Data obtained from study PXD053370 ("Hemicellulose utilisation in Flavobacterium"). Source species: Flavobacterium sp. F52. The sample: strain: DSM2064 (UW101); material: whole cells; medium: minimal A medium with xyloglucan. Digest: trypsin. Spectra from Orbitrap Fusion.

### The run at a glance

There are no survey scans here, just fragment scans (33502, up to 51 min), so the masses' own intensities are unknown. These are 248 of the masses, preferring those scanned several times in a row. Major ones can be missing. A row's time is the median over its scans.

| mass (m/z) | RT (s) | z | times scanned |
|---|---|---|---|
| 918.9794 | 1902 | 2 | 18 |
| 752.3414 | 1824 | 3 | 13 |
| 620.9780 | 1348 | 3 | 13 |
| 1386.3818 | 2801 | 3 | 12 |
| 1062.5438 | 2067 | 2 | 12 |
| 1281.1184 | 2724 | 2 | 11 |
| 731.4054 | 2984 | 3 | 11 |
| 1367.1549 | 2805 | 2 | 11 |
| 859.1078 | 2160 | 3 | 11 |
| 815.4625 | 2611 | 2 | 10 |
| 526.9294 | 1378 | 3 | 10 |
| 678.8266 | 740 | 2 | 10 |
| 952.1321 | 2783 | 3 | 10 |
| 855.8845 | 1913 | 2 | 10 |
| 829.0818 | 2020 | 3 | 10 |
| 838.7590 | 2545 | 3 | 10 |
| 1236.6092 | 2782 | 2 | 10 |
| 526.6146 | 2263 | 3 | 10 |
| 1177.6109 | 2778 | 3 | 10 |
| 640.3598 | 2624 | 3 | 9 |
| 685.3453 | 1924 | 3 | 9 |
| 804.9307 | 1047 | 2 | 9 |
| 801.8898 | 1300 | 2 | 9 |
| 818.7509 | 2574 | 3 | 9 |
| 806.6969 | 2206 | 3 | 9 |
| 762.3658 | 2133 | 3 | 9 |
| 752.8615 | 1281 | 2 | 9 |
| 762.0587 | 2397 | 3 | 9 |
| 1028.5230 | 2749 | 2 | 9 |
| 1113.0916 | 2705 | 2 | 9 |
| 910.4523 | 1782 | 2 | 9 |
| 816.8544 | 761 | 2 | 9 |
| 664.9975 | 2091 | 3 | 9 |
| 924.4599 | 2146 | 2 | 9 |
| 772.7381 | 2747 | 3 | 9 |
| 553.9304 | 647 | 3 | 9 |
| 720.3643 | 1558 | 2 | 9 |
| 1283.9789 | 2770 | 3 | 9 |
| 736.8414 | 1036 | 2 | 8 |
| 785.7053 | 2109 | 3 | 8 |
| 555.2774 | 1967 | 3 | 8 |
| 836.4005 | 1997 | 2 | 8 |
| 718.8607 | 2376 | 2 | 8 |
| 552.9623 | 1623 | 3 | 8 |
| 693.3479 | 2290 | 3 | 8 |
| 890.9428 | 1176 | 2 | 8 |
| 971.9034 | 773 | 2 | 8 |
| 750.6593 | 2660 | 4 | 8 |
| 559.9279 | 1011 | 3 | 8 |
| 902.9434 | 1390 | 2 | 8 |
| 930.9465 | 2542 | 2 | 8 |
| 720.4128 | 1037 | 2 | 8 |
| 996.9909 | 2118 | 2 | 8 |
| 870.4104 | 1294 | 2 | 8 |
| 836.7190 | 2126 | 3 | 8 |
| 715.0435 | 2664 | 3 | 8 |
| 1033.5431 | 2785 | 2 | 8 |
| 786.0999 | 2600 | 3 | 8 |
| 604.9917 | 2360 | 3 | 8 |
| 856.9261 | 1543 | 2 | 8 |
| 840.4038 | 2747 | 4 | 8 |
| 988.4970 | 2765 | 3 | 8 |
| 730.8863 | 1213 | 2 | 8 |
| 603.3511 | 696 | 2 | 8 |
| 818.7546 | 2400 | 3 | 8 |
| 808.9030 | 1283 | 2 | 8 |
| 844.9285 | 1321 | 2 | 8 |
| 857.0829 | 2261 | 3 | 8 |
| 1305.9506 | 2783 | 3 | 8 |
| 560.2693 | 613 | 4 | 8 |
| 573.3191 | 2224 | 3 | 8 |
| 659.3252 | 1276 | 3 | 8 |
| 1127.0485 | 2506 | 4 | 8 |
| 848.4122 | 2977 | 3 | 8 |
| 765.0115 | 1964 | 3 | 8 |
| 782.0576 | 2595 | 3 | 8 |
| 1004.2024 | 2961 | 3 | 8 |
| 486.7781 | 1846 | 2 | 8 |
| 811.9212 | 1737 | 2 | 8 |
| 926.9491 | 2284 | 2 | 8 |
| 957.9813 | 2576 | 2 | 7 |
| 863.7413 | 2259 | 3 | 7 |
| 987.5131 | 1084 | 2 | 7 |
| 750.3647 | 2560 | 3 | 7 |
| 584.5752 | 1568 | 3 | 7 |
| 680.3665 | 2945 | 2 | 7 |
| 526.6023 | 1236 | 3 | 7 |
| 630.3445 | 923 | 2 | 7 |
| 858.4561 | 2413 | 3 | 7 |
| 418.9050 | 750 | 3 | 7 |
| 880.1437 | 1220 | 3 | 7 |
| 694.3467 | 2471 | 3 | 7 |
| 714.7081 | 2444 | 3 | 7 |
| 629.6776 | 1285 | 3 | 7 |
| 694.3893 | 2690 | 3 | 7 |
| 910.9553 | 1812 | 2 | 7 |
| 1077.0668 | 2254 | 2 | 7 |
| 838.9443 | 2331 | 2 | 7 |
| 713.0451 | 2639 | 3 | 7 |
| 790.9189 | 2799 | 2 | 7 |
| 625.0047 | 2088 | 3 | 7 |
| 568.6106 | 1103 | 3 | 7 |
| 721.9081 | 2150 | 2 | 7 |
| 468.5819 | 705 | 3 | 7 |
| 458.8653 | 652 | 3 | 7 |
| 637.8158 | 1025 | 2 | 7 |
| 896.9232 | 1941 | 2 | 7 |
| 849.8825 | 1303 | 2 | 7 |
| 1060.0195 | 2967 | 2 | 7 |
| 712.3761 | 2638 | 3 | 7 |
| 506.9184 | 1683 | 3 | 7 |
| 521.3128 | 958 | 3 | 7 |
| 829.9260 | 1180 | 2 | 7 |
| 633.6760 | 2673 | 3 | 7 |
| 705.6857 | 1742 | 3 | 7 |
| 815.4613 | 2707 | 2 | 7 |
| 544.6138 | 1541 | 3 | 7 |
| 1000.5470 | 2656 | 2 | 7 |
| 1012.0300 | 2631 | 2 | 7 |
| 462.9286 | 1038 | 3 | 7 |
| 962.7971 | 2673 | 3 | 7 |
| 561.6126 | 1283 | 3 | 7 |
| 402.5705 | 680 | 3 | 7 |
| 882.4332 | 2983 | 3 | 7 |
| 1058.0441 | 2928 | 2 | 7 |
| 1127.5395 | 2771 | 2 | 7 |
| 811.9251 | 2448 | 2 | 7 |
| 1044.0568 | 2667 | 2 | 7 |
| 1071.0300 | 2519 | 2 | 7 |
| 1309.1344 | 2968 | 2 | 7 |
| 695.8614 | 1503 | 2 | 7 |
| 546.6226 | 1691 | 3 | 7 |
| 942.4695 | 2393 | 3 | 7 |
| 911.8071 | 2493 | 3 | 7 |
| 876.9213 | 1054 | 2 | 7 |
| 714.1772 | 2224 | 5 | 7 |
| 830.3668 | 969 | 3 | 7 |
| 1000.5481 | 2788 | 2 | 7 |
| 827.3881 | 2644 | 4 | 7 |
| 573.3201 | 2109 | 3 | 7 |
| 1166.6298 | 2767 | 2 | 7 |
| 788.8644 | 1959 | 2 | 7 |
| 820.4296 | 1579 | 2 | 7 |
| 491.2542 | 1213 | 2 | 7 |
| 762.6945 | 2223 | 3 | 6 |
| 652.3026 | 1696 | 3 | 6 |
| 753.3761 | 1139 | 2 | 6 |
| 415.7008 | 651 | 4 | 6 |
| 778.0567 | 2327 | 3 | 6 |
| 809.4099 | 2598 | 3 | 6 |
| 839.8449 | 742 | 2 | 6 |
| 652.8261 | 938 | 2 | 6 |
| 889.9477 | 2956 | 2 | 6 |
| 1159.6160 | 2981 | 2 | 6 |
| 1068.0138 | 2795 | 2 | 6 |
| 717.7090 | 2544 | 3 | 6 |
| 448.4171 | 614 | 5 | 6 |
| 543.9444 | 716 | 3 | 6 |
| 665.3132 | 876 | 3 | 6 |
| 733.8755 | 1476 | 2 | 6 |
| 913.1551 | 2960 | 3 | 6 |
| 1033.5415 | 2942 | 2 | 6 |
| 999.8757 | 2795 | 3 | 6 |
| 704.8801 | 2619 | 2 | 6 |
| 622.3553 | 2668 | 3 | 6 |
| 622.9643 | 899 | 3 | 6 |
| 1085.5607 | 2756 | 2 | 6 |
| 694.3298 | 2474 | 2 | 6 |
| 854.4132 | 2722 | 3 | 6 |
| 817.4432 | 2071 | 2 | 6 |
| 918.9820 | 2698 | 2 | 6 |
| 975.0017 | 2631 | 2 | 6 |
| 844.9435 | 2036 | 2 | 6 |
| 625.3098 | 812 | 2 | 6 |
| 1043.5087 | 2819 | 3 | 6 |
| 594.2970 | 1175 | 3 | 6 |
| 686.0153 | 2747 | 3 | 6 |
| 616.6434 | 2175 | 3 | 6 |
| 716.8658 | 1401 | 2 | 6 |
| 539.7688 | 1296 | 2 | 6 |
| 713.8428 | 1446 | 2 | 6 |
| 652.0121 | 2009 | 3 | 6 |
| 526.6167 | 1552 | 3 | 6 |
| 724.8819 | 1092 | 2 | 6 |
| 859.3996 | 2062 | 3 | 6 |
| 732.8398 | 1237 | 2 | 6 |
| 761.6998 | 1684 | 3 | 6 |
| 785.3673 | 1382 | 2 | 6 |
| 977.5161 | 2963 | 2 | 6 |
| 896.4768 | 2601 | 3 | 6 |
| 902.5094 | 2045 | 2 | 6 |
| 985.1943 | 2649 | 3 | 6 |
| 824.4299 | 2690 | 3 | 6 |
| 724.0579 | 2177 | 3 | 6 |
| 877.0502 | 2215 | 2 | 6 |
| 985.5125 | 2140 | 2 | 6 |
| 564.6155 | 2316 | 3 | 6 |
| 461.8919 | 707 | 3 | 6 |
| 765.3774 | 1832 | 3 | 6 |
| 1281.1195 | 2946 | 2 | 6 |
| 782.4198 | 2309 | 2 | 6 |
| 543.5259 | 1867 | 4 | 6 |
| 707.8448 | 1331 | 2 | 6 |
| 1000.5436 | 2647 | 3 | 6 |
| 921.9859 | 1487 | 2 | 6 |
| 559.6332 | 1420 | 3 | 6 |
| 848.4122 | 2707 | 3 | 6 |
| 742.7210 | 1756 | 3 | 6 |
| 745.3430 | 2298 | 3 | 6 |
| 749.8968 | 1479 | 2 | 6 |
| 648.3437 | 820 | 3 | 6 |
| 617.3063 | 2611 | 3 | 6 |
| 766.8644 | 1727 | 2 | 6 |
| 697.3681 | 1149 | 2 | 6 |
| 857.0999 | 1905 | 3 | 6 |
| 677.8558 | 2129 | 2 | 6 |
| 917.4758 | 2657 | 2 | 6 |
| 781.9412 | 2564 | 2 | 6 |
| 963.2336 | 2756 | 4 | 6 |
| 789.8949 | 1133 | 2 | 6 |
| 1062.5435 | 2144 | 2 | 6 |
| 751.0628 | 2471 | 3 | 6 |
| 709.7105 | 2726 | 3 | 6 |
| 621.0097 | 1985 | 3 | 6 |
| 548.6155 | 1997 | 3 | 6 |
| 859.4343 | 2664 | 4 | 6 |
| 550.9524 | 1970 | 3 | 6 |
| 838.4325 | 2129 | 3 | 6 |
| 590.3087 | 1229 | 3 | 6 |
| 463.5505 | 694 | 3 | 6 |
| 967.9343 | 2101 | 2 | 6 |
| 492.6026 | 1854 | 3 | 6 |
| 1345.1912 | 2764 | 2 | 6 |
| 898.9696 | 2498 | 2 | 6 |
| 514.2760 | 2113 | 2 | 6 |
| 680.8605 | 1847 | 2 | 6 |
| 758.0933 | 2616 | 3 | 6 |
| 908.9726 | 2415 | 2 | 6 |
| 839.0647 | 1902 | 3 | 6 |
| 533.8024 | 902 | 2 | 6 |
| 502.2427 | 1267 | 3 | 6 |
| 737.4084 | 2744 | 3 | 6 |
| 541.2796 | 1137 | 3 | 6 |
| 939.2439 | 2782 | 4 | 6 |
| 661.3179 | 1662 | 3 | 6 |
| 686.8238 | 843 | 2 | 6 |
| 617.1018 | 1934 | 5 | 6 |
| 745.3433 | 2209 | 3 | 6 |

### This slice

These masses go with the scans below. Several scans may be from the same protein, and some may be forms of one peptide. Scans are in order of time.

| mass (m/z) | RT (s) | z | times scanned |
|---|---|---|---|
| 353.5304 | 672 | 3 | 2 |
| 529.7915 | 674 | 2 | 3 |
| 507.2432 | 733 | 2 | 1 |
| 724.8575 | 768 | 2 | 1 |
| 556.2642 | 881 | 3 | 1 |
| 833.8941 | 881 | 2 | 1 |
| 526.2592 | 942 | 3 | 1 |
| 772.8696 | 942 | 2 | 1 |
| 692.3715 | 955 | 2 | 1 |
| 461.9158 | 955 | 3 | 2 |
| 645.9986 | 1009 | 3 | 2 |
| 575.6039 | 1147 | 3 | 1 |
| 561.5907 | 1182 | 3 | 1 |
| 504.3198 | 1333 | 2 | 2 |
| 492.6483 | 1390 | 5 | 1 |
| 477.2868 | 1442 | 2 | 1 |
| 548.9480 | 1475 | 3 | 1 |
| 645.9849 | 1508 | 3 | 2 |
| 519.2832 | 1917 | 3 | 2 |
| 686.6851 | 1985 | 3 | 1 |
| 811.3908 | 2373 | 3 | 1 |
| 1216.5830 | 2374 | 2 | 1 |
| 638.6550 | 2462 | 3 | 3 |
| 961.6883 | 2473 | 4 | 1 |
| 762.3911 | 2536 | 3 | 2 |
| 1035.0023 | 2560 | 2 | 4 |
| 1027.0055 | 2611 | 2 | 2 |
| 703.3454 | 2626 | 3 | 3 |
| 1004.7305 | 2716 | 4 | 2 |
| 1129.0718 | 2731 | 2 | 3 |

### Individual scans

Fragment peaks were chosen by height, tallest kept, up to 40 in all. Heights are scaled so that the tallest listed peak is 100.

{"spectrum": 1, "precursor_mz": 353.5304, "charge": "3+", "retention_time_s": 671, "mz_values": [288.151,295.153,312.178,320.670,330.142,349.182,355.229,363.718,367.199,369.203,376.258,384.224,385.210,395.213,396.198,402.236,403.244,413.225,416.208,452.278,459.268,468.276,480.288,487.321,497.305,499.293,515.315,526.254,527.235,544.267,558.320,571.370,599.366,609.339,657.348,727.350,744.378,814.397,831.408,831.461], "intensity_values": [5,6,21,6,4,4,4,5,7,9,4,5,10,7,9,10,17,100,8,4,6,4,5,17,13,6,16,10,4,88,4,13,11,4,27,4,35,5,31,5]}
Possible sequences:
* KVSSLMTHR: very strong
Peak assignments:
295.15,y2-NH3
312.18,y2
320.67,y5-NH3 2+
384.22,b4-H2O
385.21,b4-NH3
395.21,y3-H2O
396.20,y3-NH3
402.24,b4
413.23,y3
416.21,y7 2+
487.32,a5
497.31,b5-H2O
515.32,b5
526.25,y4-H2O
527.24,y4-NH3
544.27,y4
657.35,y5
727.35,y6-NH3
744.38,y6
814.40,y7-NH3
831.41,y7

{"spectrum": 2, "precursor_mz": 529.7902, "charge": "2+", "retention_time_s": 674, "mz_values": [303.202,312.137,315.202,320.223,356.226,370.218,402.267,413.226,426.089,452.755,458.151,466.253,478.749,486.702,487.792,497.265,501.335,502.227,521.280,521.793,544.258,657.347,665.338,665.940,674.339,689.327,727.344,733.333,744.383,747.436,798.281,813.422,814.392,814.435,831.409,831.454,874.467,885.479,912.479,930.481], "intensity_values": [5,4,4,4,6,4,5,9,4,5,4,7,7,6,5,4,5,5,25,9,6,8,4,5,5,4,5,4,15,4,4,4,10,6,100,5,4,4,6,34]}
Same neutral mass as scan 1, in a different charge state and at about the same time. Recurring here: scan 1's y3, y4, y5, y6 and y7.
Possible sequences:
* KVSSLMTHR: very strong
Peak assignments:
315.20,b3
413.23,y3
521.28,prec-NH3 2+
544.26,y4
657.35,y5
727.34,y6-NH3
744.38,y6
814.39,y7-NH3
831.41,y7
912.48,y8-H2O
930.48,y8

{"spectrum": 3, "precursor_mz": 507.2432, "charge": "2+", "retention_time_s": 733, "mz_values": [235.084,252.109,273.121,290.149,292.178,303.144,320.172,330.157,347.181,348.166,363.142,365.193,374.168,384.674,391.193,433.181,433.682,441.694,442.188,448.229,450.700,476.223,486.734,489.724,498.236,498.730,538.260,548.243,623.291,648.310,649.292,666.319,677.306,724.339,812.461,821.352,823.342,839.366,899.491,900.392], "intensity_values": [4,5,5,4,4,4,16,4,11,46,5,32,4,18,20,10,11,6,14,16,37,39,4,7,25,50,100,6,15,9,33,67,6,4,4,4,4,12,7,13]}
Possible sequences: no peptide assigned

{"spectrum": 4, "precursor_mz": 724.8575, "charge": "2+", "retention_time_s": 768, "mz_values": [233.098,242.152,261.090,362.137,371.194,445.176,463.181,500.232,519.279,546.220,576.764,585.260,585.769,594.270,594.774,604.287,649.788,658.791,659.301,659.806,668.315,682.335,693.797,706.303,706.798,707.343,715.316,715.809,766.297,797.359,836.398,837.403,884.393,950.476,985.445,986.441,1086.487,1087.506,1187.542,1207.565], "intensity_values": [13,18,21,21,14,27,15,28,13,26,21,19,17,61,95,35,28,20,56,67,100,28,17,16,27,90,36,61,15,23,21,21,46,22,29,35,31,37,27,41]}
Possible sequences:
* IQEELESKEESK: very strong
Protein: Phenylalanine--tRNA ligase alpha subunit (pheS, A0A1G5CGS0, Flavobacterium anhuiense)
Peak assignments:
242.15,b2
371.19,b3
500.23,b4
604.29,y10 2+
659.30,y11-H2O 2+
659.81,y11-NH3 2+
668.32,y11 2+
836.40,y7
837.40,y7 isotope
1207.57,y10

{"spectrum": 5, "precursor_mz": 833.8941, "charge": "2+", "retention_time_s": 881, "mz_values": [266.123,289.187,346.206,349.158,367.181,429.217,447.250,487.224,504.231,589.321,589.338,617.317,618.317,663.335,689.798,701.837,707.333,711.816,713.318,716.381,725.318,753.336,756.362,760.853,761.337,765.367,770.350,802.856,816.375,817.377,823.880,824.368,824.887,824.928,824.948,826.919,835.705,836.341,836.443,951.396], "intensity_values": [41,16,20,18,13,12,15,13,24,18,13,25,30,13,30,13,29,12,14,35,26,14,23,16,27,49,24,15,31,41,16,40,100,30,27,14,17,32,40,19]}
Possible sequences:
* HQTHIVEDEMTGAAK: very strong
Peak assignments:
266.12,b2
289.19,y3
346.21,y4
349.16,b3-H2O
447.25,y5
504.23,b4
589.32,a5
617.32,b5
689.80,b12 2+
707.33,y7
716.38,b6
725.32,b13 2+
756.36,y14-H2O 2+
760.85,b14 2+
765.37,y14 2+
824.89,prec-H2O 2+
951.40,y9

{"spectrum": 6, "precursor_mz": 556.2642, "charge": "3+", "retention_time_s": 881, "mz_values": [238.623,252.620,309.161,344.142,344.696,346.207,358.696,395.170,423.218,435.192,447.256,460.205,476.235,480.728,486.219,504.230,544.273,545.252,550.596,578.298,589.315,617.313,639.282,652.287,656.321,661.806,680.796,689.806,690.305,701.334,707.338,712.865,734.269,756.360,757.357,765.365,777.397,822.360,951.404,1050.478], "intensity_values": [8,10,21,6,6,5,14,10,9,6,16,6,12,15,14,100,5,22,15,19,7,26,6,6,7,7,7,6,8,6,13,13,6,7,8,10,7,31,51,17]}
Same neutral mass as scan 5, in a different charge state and at about the same time. The peaks in common include that scan's b4, b5, b12 2+, y4, y5, y7, y9 and y14 2+.
Possible sequences:
* HQTHIVEDEMTGAAK: very strong
Peak assignments:
252.62,b4 2+
309.16,b5 2+
344.14,VED internal
346.21,y4
358.70,b6 2+
423.22,b7 2+
447.26,y5
476.24,a4
480.73,b8 2+
486.22,b4-H2O
504.23,b4
545.25,b9 2+
550.60,prec-NH3 3+
578.30,y6
589.32,a5
617.31,b5
652.29,b11-H2O 2+
680.80,b12-H2O 2+
689.81,b12 2+
690.31,y7-NH3
701.33,y13 2+
707.34,y7
756.36,y14-H2O 2+
765.37,y14 2+
822.36,y8
951.40,y9
1050.48,y10

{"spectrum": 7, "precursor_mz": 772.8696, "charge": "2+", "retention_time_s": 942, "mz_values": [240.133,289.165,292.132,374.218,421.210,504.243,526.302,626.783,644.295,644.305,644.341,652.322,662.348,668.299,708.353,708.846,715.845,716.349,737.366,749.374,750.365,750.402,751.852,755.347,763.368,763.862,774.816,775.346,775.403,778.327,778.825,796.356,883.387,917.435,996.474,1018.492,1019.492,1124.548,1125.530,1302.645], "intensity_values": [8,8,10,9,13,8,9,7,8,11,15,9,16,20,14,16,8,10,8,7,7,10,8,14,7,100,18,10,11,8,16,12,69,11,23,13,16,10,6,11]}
Possible sequences:
* EKYQLSQSEYNR: very strong
Peak assignments:
240.13,b2-H2O
289.17,y2
292.13,YQ internal
421.21,b3
644.31,y10 2+
644.34,b5-H2O
662.35,b5
668.30,y5
708.35,y11 2+
749.37,b6
763.86,prec-H2O 2+
796.36,y6
883.39,y7
996.47,y8
1124.55,y9

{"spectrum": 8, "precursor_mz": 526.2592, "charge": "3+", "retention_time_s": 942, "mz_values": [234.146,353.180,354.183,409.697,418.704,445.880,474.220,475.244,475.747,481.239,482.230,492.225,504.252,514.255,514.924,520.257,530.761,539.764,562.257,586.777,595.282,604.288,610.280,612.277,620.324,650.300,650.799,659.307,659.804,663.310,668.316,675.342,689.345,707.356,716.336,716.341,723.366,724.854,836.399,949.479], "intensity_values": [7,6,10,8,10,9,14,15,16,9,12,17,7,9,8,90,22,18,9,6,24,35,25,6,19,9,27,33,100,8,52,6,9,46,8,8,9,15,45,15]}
Compared with scan 4, the neutral mass is about 128.06 Da heavier. Shared peaks include that scan's y7, y10 2+ and y11 2+.
Possible sequences:
* QIQEELESKEESK: very strong
Protein: Phenylalanine--tRNA ligase alpha subunit (pheS, A0A1G5CGS0, Flavobacterium anhuiense)
Peak assignments:
234.15,y2
353.18,b3-NH3
354.18,y6 2+
409.70,y7-H2O 2+
418.70,y7 2+
445.88,y11 3+
474.22,y4-H2O
475.24,y8 2+
475.75,y8 2+ isotope
481.24,b4-H2O
482.23,b4-NH3
492.23,y4
520.26,prec-H2O 3+
530.76,y9-H2O 2+
539.76,y9 2+
595.28,y10-H2O 2+
604.29,y10 2+
610.28,b5-H2O
620.32,y5
659.31,y11-H2O 2+
659.80,y11-NH3 2+
663.31,b11-H2O 2+
668.32,y11 2+
689.35,y6-H2O
707.36,y6
716.34,y12-NH3 2+
723.37,b6-H2O
724.85,y12 2+
836.40,y7
949.48,y8

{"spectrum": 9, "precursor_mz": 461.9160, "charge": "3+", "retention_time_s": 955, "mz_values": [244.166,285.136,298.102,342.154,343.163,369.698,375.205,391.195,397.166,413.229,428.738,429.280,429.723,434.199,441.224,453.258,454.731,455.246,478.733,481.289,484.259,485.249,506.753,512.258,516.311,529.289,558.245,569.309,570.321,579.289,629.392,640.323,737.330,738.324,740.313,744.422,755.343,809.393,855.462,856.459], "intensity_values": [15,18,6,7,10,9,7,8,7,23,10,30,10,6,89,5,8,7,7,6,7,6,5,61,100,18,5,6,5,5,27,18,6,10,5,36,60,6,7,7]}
Possible sequences:
* HFGVAQDLSGKPK: very strong
Peak assignments:
244.17,y2
285.14,b2
342.15,b3
413.23,a4
429.28,y4
441.22,b4
506.75,b10 2+
512.26,b5
516.31,y5
629.39,y6
640.32,b6
737.33,b7-H2O
738.32,b7-NH3
744.42,y7
755.34,b7
855.46,y8-NH3
856.46,y8-NH3 isotope

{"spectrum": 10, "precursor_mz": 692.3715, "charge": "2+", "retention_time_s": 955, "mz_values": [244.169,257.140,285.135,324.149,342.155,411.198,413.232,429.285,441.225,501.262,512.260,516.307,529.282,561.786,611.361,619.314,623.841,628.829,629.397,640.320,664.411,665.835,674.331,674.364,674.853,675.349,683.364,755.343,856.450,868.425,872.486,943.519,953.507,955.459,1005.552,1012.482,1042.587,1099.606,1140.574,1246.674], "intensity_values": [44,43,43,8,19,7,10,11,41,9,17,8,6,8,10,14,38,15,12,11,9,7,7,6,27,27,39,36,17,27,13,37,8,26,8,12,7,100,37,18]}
Same neutral mass as scan 9, in a different charge state and at about the same time. Shared peaks include that scan's b4, b5, b6, b7, y2, y4, y5 and y6.
Possible sequences:
* HFGVAQDLSGKPK: very strong
Peak assignments:
244.17,y2
257.14,a2
285.14,b2
324.15,b3-H2O
342.16,b3
413.23,a4
429.29,y4
441.23,b4
512.26,b5
516.31,y5
561.79,b11-H2O 2+
619.31,b12 2+
623.84,y12 2+
629.40,y6
640.32,b6
683.36,prec-H2O 2+
755.34,b7
868.43,b8
872.49,y8
943.52,y9
955.46,b9
1012.48,b10
1042.59,y10
1099.61,y11
1140.57,b11
1246.67,y12

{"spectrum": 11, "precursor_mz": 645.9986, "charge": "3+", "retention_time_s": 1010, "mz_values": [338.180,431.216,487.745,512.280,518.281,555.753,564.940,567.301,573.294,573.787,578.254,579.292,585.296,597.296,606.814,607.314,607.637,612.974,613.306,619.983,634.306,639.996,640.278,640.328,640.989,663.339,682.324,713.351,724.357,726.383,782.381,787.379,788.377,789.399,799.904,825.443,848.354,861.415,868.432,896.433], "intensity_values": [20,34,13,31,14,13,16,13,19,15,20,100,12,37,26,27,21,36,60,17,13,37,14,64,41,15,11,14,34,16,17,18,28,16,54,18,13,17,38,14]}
Possible sequences:
* VTHC(cam)LITHLHPDHIDK: strong
Protein: Metal-dependent hydrolase (BB050_02596, A0AAC9GIV1, Flavobacterium anhuiense)
Peak assignments:
338.18,b3
431.22,y7 2+
512.28,y4
578.25,PDHID internal
579.29,y14 3+
606.81,b10 2+
607.31,b10 2+ isotope
612.97,y15 3+
613.31,y15 3+ isotope
640.00,prec-H2O 3+
640.33,prec-H2O 3+ isotope
724.36,y6
799.90,y13 2+
861.42,y7
868.43,y14 2+

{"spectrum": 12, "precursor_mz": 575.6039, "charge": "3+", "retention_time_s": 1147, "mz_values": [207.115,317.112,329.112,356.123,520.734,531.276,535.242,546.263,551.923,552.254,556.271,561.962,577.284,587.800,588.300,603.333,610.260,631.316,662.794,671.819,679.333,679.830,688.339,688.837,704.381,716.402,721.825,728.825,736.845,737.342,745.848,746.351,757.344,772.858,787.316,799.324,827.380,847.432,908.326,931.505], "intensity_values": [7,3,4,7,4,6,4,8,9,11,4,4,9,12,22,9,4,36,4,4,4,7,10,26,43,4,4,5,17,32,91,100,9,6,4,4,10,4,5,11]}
Possible sequences:
* AYNN(deam)SGGENITWNRK: weak
* AYN(deam)NSGGENITWNRK: weak
Peak assignments for the first candidate:
207.12,a2
551.92,y14 3+
552.25,y14 3+ isotope
587.80,y10 2+
603.33,y4
631.32,y11 2+
679.83,y12-H2O 2+
704.38,y5
736.85,y13-H2O 2+
737.34,y13-NH3 2+
745.85,y13 2+
746.35,y13 2+ isotope
827.38,y14 2+
908.33,b9
931.51,y7

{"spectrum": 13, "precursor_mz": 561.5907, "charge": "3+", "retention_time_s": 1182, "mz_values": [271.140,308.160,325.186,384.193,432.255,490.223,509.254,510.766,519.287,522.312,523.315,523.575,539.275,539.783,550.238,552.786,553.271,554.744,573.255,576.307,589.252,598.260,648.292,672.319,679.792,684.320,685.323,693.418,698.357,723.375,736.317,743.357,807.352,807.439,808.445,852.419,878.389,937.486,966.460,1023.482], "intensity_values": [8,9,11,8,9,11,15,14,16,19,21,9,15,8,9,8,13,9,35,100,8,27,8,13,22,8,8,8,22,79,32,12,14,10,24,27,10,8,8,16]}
Possible sequences:
* NPIYSETAAYGHM(ox)GR: very strong
Protein: S-adenosylmethionine synthase (metK, A0AAC9GIJ6, Flavobacterium anhuiense)
Peak assignments:
308.16,b3-NH3
325.19,b3
490.22,y9 2+
509.25,y5-CH4SO
523.58,y14 3+
554.74,y10 2+
573.26,y5
589.25,y11-H2O 2+
598.26,y11 2+
672.32,y6-CH4SO
679.79,y12 2+
736.32,y6
743.36,y7-CH4SO
807.35,y7
878.39,y8
Looks chimeric with: VGNEFGSVTGR (2+, m/z 561.78): b3 271.14, y4 432.26, y5 519.29, y6 576.31, y7 723.38, y8 852.42, y9 966.46, y10 1023.48

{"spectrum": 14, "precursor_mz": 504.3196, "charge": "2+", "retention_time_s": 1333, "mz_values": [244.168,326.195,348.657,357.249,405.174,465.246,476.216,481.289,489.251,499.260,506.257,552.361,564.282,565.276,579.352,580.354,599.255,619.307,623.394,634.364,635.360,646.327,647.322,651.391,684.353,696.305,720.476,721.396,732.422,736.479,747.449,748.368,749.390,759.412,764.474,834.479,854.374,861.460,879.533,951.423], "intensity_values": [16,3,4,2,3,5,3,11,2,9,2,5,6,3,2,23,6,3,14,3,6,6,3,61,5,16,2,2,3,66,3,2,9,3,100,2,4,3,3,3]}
Possible sequences:
* RNPLVALPK: very strong
Protein: Metal-dependent hydrolase (BB050_02596, A0AAC9GIV1, Flavobacterium anhuiense)
Peak assignments:
244.17,y2
326.20,b6 2+
357.25,y3
481.29,b4
552.36,a5
580.35,b5
623.39,a6
634.36,b6-NH3
651.39,b6
736.48,a7
747.45,b7-NH3
764.47,b7

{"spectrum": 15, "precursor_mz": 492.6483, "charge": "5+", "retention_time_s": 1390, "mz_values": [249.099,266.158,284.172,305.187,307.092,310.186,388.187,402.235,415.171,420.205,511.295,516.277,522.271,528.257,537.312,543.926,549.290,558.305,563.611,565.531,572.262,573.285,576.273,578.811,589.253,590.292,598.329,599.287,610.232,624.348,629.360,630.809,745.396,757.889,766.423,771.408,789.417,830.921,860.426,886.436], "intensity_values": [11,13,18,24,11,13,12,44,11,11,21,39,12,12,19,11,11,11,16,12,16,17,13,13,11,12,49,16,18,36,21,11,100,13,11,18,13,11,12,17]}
Possible sequences:
* NPEHAHLFNDKINYHINPTGK: strong
Protein: S-adenosylmethionine synthase (metK, A0AAC9GIJ6, Flavobacterium anhuiense)
Peak assignments:
305.19,y3
402.24,y4
415.17,NYH internal
516.28,y5
522.27,y9 2+
528.26,INYH internal
572.26,PEHAH internal
578.81,y10 2+
629.36,y6
766.42,y7
830.92,y14 2+

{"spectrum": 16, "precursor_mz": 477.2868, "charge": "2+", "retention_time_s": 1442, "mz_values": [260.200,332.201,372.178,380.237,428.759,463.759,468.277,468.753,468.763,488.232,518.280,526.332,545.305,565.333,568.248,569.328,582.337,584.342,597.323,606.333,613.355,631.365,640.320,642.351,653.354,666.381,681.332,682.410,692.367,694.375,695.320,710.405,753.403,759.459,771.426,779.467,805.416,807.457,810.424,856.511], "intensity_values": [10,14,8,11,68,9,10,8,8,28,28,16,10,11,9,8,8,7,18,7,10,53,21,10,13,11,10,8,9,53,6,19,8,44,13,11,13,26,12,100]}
Possible sequences:
* PPKIEELK: very strong
Peak assignments:
372.18,IEE internal
380.24,y6 2+
428.76,y7 2+
468.28,prec-H2O 2+
518.28,y4
565.33,b5
597.32,PKIEE internal
613.36,y5-H2O
631.37,y5
666.38,a6
694.38,b6
710.41,PKIEEL internal
759.46,y6
779.47,a7
807.46,b7
856.51,y7

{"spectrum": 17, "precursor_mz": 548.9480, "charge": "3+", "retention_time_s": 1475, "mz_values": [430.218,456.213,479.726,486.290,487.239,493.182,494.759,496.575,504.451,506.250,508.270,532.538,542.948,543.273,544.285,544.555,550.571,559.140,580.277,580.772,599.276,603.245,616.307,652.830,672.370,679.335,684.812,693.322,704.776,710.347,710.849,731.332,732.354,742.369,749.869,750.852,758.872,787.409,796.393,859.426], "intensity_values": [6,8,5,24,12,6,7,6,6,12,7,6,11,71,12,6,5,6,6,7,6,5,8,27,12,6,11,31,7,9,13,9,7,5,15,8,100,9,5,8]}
Possible sequences:
* KPDFQDKNWPEIK: very strong
Peak assignments:
430.22,b7 2+
486.29,y4
487.24,b8 2+
506.25,y12 3+
542.95,prec-H2O 3+
543.27,prec-NH3 3+
580.28,b9 2+
599.28,b5-NH3
616.31,b5
652.83,y10 2+
672.37,y5
684.81,b11-NH3 2+
693.32,b11 2+
710.35,y11 2+
710.85,y11 2+ isotope
731.33,b6
749.87,b12 2+
758.87,y12 2+
859.43,b7

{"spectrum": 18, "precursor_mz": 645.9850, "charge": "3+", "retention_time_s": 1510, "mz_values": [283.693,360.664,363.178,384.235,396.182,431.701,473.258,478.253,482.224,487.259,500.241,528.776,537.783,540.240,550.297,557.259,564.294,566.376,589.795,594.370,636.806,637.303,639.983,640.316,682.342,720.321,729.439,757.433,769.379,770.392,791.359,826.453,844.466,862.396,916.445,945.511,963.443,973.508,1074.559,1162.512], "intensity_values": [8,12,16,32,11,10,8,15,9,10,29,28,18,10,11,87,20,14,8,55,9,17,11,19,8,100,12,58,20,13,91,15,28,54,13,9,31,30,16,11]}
Possible sequences:
* LRNPIYSETAAYGHMGR: very strong
Protein: S-adenosylmethionine synthase (metK, A0AAC9GIJ6, Flavobacterium anhuiense)
Peak assignments:
360.66,y6 2+
363.18,y3
384.24,b3
396.18,y7 2+
431.70,y8 2+
478.25,b8-H2O 2+
482.22,y9 2+
487.26,b8 2+
500.24,y4
528.78,b9-H2O 2+
537.78,b9 2+
557.26,y5
564.29,b10-H2O 2+
566.38,a5
594.37,b5
639.98,prec-H2O 3+
640.32,prec-NH3 3+
720.32,y6
729.44,a6
757.43,b6
791.36,y7
826.45,b7-H2O
844.47,b7
862.40,y8
945.51,a8
963.44,y9
973.51,b8
1074.56,b9

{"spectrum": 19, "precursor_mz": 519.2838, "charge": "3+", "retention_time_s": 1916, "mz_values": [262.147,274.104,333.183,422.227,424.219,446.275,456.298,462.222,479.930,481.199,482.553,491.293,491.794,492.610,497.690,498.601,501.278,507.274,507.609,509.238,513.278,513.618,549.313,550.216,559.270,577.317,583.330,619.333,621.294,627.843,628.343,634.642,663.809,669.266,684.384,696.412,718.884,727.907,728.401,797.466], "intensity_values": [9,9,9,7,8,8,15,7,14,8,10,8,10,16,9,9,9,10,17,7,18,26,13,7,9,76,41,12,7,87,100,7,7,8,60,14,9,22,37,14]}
Possible sequences:
* TSLTGDALTLHLASR: very strong
Peak assignments:
262.15,y2
274.10,TGD internal
333.18,y3
446.28,y4
491.29,y9 2+
513.28,prec-H2O 3+
513.62,prec-NH3 3+
577.32,y11 2+
583.33,y5
619.33,y12-NH3 2+
627.84,y12 2+
628.34,y12 2+ isotope
684.38,y13 2+
696.41,y6
718.88,y14-H2O 2+
727.91,y14 2+
797.47,y7

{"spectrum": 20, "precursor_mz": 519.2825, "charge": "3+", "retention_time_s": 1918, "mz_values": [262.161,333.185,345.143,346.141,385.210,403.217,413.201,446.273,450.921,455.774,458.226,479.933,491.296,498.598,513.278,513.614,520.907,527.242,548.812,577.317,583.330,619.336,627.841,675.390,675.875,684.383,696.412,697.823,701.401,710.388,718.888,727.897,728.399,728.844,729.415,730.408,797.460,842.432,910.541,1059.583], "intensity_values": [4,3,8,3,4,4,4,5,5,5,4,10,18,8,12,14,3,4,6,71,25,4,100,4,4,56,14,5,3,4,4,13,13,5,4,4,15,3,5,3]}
The same precursor as scan 19 and at about the same time. The peaks in common include that scan's y5, y6, y7, y9 2+, y11 2+, y12 2+, y13 2+ and y14 2+.
Possible sequences:
* TSLTGDALTLHLASR: very strong
Peak assignments:
333.19,y3
385.21,b4-H2O
403.22,b4
446.27,y4
455.77,y8 2+
491.30,y9 2+
513.28,prec-H2O 3+
513.61,prec-NH3 3+
548.81,y10 2+
577.32,y11 2+
583.33,y5
619.34,y12-NH3 2+
627.84,y12 2+
675.88,y13-NH3 2+
684.38,y13 2+
696.41,y6
718.89,y14-H2O 2+
727.90,y14 2+
728.40,y14 2+ isotope
797.46,y7
842.43,b9-H2O
910.54,y8

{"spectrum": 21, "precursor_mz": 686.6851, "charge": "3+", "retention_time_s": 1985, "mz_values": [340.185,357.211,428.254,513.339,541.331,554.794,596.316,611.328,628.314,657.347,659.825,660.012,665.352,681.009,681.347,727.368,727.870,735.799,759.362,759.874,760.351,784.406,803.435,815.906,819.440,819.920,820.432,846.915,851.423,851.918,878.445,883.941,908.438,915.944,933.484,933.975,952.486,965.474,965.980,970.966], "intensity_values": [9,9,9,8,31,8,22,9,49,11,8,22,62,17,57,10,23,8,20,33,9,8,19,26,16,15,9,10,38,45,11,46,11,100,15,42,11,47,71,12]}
Possible sequences:
* KVEAIFDM(ox)RPYFIEQR: very strong
Protein: S-adenosylmethionine synthase (metK, A0AAC9GIJ6, Flavobacterium anhuiense)
Peak assignments:
340.19,b3-NH3
357.21,b3
428.25,b4
513.34,a5
541.33,b5
554.79,y8 2+
596.32,y9-CH4SO 2+
628.31,y9 2+
665.35,prec-CH4SO 3+
681.01,prec-NH3 3+
727.37,y11-CH4SO 2+
759.36,y11 2+
803.44,b7
815.91,y12 2+
851.42,y13 2+
851.92,y13 2+ isotope
878.45,b14 2+
883.94,y14-CH4SO 2+
915.94,y14 2+
933.48,y15-CH4SO 2+
952.49,y7
965.47,y15 2+
965.98,y15 2+ isotope

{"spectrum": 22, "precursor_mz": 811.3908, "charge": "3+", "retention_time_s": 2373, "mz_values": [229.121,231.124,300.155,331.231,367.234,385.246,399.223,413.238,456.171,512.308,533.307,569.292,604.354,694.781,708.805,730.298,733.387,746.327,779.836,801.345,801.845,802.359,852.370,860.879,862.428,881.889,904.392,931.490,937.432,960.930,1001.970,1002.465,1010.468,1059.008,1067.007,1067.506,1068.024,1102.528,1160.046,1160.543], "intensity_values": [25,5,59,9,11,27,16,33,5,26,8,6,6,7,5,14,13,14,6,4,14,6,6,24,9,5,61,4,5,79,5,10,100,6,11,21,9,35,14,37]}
Possible sequences:
* IDAIVISTQHDDFDEEAAMLAK: very strong
Protein: a variant or close relative of S-adenosylmethionine synthase (metK, A0AAC9GIJ6, Flavobacterium anhuiense)
Peak assignments:
229.12,b2
300.16,b3
331.23,y3
385.25,a4
399.22,DAIV internal
413.24,b4
512.31,b5
533.31,y5
604.35,y6
733.39,y7
746.33,y13 2+
801.35,y14-H2O 2+
801.85,y14-NH3 2+
852.37,y15-NH3 2+
860.88,y15 2+
862.43,y8
904.39,y16 2+
960.93,y17 2+
1001.97,y18-NH3 2+
1002.47,y18-NH3 2+ isotope
1010.47,y18 2+
1067.01,y19 2+
1067.51,y19 2+ isotope
1102.53,y20 2+
1160.05,y21 2+
1160.54,y21 2+ isotope

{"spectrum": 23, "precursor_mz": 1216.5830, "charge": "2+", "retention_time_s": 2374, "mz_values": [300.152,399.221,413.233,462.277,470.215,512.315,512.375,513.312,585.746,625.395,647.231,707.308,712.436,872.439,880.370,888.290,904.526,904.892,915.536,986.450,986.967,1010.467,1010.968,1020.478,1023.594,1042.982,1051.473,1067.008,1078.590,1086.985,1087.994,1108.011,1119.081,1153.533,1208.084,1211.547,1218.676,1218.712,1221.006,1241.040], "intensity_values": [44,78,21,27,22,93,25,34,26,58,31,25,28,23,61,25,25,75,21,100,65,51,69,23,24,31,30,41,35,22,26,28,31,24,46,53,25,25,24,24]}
The same neutral mass as scan 22, at another charge and at about the same time. Recurring here: scan 22's b3, b4, b5, y18 2+ and y19 2+.
Possible sequences:
* IDAIVISTQHDDFDEEAAMLAK: strong
Protein: a variant or close relative of S-adenosylmethionine synthase (metK, A0AAC9GIJ6, Flavobacterium anhuiense)
Peak assignments:
300.15,b3
399.22,DAIV internal
413.23,b4
462.28,y4
512.32,b5
625.40,b6
712.44,b7
1010.47,y18 2+
1010.97,y18 2+ isotope
1051.47,b19 2+
1067.01,y19 2+
1078.59,b10
1108.01,b20 2+
1208.08,prec-NH3 2+

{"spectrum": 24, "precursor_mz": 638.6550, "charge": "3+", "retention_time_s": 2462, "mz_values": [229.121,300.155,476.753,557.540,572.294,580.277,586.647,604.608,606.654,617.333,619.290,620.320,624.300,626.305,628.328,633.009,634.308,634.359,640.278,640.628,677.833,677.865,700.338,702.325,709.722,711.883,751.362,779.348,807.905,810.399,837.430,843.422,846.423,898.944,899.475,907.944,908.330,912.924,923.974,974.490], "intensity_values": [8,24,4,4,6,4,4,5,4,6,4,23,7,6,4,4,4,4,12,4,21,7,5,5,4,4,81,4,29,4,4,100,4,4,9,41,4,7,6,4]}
Possible sequences:
* VEAIFDMRPYFIEQR: very strong
Protein: S-adenosylmethionine synthase (metK, A0AAC9GIJ6, Flavobacterium anhuiense)
Peak assignments:
229.12,b2
300.16,b3
476.75,y7 2+
620.32,y9 2+
677.83,y10 2+
751.36,y11 2+
807.91,y12 2+
837.43,y6-H2O
843.42,y13 2+
898.94,y14-H2O 2+
907.94,y14 2+

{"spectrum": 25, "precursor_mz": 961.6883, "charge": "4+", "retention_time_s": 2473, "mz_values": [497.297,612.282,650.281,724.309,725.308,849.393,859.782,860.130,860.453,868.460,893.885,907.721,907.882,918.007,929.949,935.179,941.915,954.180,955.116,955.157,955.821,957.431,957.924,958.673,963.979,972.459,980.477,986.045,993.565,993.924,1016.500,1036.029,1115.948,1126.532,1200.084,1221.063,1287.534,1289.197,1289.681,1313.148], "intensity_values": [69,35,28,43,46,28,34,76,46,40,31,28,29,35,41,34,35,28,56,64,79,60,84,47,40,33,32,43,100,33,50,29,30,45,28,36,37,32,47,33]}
Possible sequences:
* AKPEEQGAGDQGMM(ox)FGYATNETENFMPLALDLSHK: weak
* AKPEEQGAGDQGM(ox)MFGYATNETENFMPLALDLSHK: very weak
Protein: S-adenosylmethionine synthase (metK, A0AAC9GIJ6, Flavobacterium anhuiense), if the peptide is right
Peak assignments for the first candidate:
497.30,y9 2+
650.28,b13 2+
929.95,y16 2+
957.43,prec-NH3 4+
980.48,y17 2+
993.57,y9

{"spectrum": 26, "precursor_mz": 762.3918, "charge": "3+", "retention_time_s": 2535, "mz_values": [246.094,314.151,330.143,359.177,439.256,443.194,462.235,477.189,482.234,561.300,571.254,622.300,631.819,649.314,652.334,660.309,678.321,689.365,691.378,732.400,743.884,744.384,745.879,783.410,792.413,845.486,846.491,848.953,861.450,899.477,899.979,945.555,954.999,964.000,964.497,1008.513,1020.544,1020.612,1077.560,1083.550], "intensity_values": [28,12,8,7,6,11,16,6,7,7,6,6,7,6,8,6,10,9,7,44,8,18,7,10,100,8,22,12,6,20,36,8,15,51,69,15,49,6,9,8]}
Possible sequences:
* MNIETIPHLEVFTAQVWEK: very strong
Peak assignments:
246.09,b2
359.18,b3
462.24,y3
561.30,y4
571.25,b5-H2O
689.37,y5
743.88,y12 2+
783.41,y13-H2O 2+
792.41,y13 2+
848.95,y14 2+
861.45,y7
899.48,y15 2+
899.98,y15 2+ isotope
955.00,y16-H2O 2+
964.00,y16 2+
964.50,y16 2+ isotope
1008.51,y8
1020.54,y17 2+
1077.56,y18 2+

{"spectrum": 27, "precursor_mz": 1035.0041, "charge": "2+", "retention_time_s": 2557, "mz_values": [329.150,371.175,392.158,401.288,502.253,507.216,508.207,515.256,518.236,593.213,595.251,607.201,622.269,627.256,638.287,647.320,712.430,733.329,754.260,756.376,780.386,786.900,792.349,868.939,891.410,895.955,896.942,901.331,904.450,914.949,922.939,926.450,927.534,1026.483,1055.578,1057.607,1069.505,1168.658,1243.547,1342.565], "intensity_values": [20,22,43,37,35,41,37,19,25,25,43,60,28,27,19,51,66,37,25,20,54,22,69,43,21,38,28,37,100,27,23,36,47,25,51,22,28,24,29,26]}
Possible sequences:
* DM(ox)QDTFFIQTNPDVLLR: very strong
Protein: Phenylalanine--tRNA ligase alpha subunit (pheS, A0A1G5CGS0, Flavobacterium anhuiense)
Peak assignments:
401.29,y3
607.20,b5
712.43,y6
754.26,b6
901.33,b7
927.53,y8
1026.48,prec-NH3 2+
1055.58,y9
1168.66,y10

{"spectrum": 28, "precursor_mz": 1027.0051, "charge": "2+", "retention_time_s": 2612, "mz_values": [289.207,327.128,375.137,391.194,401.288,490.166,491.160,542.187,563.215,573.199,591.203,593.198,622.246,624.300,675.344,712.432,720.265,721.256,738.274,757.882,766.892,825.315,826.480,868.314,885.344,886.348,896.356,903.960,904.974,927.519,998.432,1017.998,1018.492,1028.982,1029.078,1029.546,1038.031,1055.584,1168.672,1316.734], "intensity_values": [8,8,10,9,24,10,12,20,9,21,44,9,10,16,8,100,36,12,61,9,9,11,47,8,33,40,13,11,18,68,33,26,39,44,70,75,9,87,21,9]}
Against scan 27, the neutral mass is about 16.00 Da lighter. Shared peaks include scan 27's y3, y6, y8, y9 and y10. Shifted by that mass: that scan's b5 to 591.20, b6 to 738.27, b7 to 885.34.
Possible sequences:
* DMQDTFFIQTNPDVLLR: very strong
Protein: Phenylalanine--tRNA ligase alpha subunit (pheS, A0A1G5CGS0, Flavobacterium anhuiense)
Peak assignments:
327.13,NPD internal
375.14,b3
401.29,y3
490.17,b4
563.22,a5
573.20,b5-H2O
591.20,b5
712.43,y6
720.27,b6-H2O
721.26,b6-NH3
738.27,b6
826.48,y7
868.31,b7-NH3
885.34,b7
903.96,y15 2+
927.52,y8
998.43,b8
1018.00,prec-H2O 2+
1018.49,prec-NH3 2+
1055.58,y9
1168.67,y10

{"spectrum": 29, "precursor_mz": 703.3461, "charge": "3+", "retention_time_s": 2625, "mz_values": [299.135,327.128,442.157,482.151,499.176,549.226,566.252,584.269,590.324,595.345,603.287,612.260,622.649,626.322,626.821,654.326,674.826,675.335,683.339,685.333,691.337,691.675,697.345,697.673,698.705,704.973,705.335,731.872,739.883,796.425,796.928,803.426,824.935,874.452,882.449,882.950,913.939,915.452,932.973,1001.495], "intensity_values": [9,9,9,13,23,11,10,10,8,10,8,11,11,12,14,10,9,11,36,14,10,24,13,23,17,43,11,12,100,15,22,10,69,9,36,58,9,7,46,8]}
Possible sequences:
* ENTDGILNHIENYFTSLK: very strong
Peak assignments:
327.13,b3-H2O
442.16,b4-H2O
499.18,b5-H2O
595.35,y5
612.26,b6-H2O
626.32,y10 2+
626.82,y10 2+ isotope
674.83,y11-NH3 2+
683.34,y11 2+
697.35,prec-H2O 3+
697.67,prec-NH3 3+
739.88,y12 2+
796.43,y13 2+
796.93,y13 2+ isotope
824.94,y14 2+
882.45,y15 2+
882.95,y15 2+ isotope
932.97,y16 2+
1001.50,y8

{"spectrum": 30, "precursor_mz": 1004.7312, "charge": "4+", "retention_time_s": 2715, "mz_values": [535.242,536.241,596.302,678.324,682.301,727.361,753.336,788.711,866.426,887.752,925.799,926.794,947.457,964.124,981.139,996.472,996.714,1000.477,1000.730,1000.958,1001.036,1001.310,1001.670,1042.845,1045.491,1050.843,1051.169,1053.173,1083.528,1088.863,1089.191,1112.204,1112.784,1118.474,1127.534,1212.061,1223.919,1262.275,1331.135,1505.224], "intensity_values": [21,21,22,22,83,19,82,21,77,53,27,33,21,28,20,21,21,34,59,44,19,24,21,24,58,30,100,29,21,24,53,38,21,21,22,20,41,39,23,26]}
Possible sequences:
* AYLFTSESVSEGHPDKVADQISDALIDNFLAFDADSK: weak
Protein: S-adenosylmethionine synthase (metK, A0AAC9GIJ6, Flavobacterium anhuiense), if the peptide is right
Peak assignments:
535.24,y5
596.30,b5
678.32,y12 2+
682.30,y6
753.34,y7
866.43,y8
887.75,b25 3+
996.47,y9-NH3
1000.48,prec-NH3 4+
1000.73,prec-NH3 4+ isotope
1050.84,b29 3+
1051.17,b29 3+ isotope
1112.20,b31 3+
1127.53,y10
1331.14,b25 2+

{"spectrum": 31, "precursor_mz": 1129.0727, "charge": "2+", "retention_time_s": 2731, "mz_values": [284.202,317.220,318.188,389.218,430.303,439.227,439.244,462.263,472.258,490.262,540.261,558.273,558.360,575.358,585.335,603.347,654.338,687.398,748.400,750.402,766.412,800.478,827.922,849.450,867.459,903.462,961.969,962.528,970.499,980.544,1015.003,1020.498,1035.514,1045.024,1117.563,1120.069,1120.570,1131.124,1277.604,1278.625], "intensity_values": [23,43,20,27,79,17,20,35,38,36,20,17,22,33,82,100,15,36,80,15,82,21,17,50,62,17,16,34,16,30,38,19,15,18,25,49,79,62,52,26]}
Possible sequences:
* GIFATLYTLC(cam)DDSLEQLVAK: very strong
Peak assignments:
317.22,y3
389.22,b4
430.30,y4
472.26,b5-H2O
490.26,b5
558.36,y5
575.36,a6
585.34,b6-H2O
603.35,b6
687.40,y6
748.40,b7-H2O
766.41,b7
800.48,y7
849.45,b8-H2O
867.46,b8
961.97,y17-NH3 2+
962.53,b9-H2O
970.50,y17 2+
980.54,b9
1035.51,y18-NH3 2+
1117.56,y10
1120.07,prec-H2O 2+
1120.57,prec-NH3 2+
1277.60,y11

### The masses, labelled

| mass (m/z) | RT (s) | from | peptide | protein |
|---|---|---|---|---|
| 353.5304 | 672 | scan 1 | KVSSLMTHR | - |
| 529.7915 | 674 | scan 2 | KVSSLMTHR | - |
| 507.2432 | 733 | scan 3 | unassigned | - |
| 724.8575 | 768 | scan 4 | IQEELESKEESK | pheS |
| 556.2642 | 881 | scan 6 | HQTHIVEDEMTGAAK | - |
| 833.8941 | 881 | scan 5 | HQTHIVEDEMTGAAK | - |
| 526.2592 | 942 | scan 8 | QIQEELESKEESK | pheS |
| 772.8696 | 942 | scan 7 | EKYQLSQSEYNR | - |
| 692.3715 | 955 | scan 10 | HFGVAQDLSGKPK | - |
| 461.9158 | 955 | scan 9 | HFGVAQDLSGKPK | - |
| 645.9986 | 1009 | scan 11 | VTHC(cam)LITHLHPDHIDK | Metal-dependent hydrolase (A0AAC9GIV1) |
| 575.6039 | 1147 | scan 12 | AYNN(deam)SGGENITWNRK (site uncertain) | - |
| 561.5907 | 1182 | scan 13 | NPIYSETAAYGHM(ox)GR | metK |
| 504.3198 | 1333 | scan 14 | RNPLVALPK | Metal-dependent hydrolase (A0AAC9GIV1) |
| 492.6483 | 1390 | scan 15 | NPEHAHLFNDKINYHINPTGK | metK |
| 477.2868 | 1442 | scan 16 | PPKIEELK | - |
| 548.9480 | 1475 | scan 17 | KPDFQDKNWPEIK | - |
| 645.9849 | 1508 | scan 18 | LRNPIYSETAAYGHMGR | metK |
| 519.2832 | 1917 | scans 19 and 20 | TSLTGDALTLHLASR | - |
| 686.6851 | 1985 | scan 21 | KVEAIFDM(ox)RPYFIEQR | metK |
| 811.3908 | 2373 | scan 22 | IDAIVISTQHDDFDEEAAMLAK | a variant or close relative of metK |
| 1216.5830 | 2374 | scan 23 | IDAIVISTQHDDFDEEAAMLAK | a variant or close relative of metK |
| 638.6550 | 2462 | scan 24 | VEAIFDMRPYFIEQR | metK |
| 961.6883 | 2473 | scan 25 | AKPEEQGAGDQGMM(ox)FGYATNETENFMPLALDLSHK (uncertain) | metK, if the peptide is right |
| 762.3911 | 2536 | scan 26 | MNIETIPHLEVFTAQVWEK | - |
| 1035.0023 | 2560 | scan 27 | DM(ox)QDTFFIQTNPDVLLR | pheS |
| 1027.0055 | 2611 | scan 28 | DMQDTFFIQTNPDVLLR | pheS |
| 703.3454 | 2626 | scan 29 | ENTDGILNHIENYFTSLK | - |
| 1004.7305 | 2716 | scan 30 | AYLFTSESVSEGHPDKVADQISDALIDNFLAFDADSK (uncertain) | metK, if the peptide is right |
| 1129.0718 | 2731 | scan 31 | GIFATLYTLC(cam)DDSLEQLVAK | - |

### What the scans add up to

- Scans 4, 8, 27 and 28: 3 peptides of Phenylalanine--tRNA ligase alpha subunit (pheS, A0A1G5CGS0, Flavobacterium anhuiense). These scans cover residues 72-84 and 149-165 of its 339 residues.
- Scans 11 and 14: 2 peptides of Metal-dependent hydrolase (BB050_02596, A0AAC9GIV1, Flavobacterium anhuiense). These scans cover residues 44-52 and 61-76 of its 254 residues.
- Scans 13, 15, 18, 21, 22, 23 and 24: 6 peptides of S-adenosylmethionine synthase (metK, A0AAC9GIJ6, Flavobacterium anhuiense) or of its close relatives. Scans 25 and 30 may belong here too.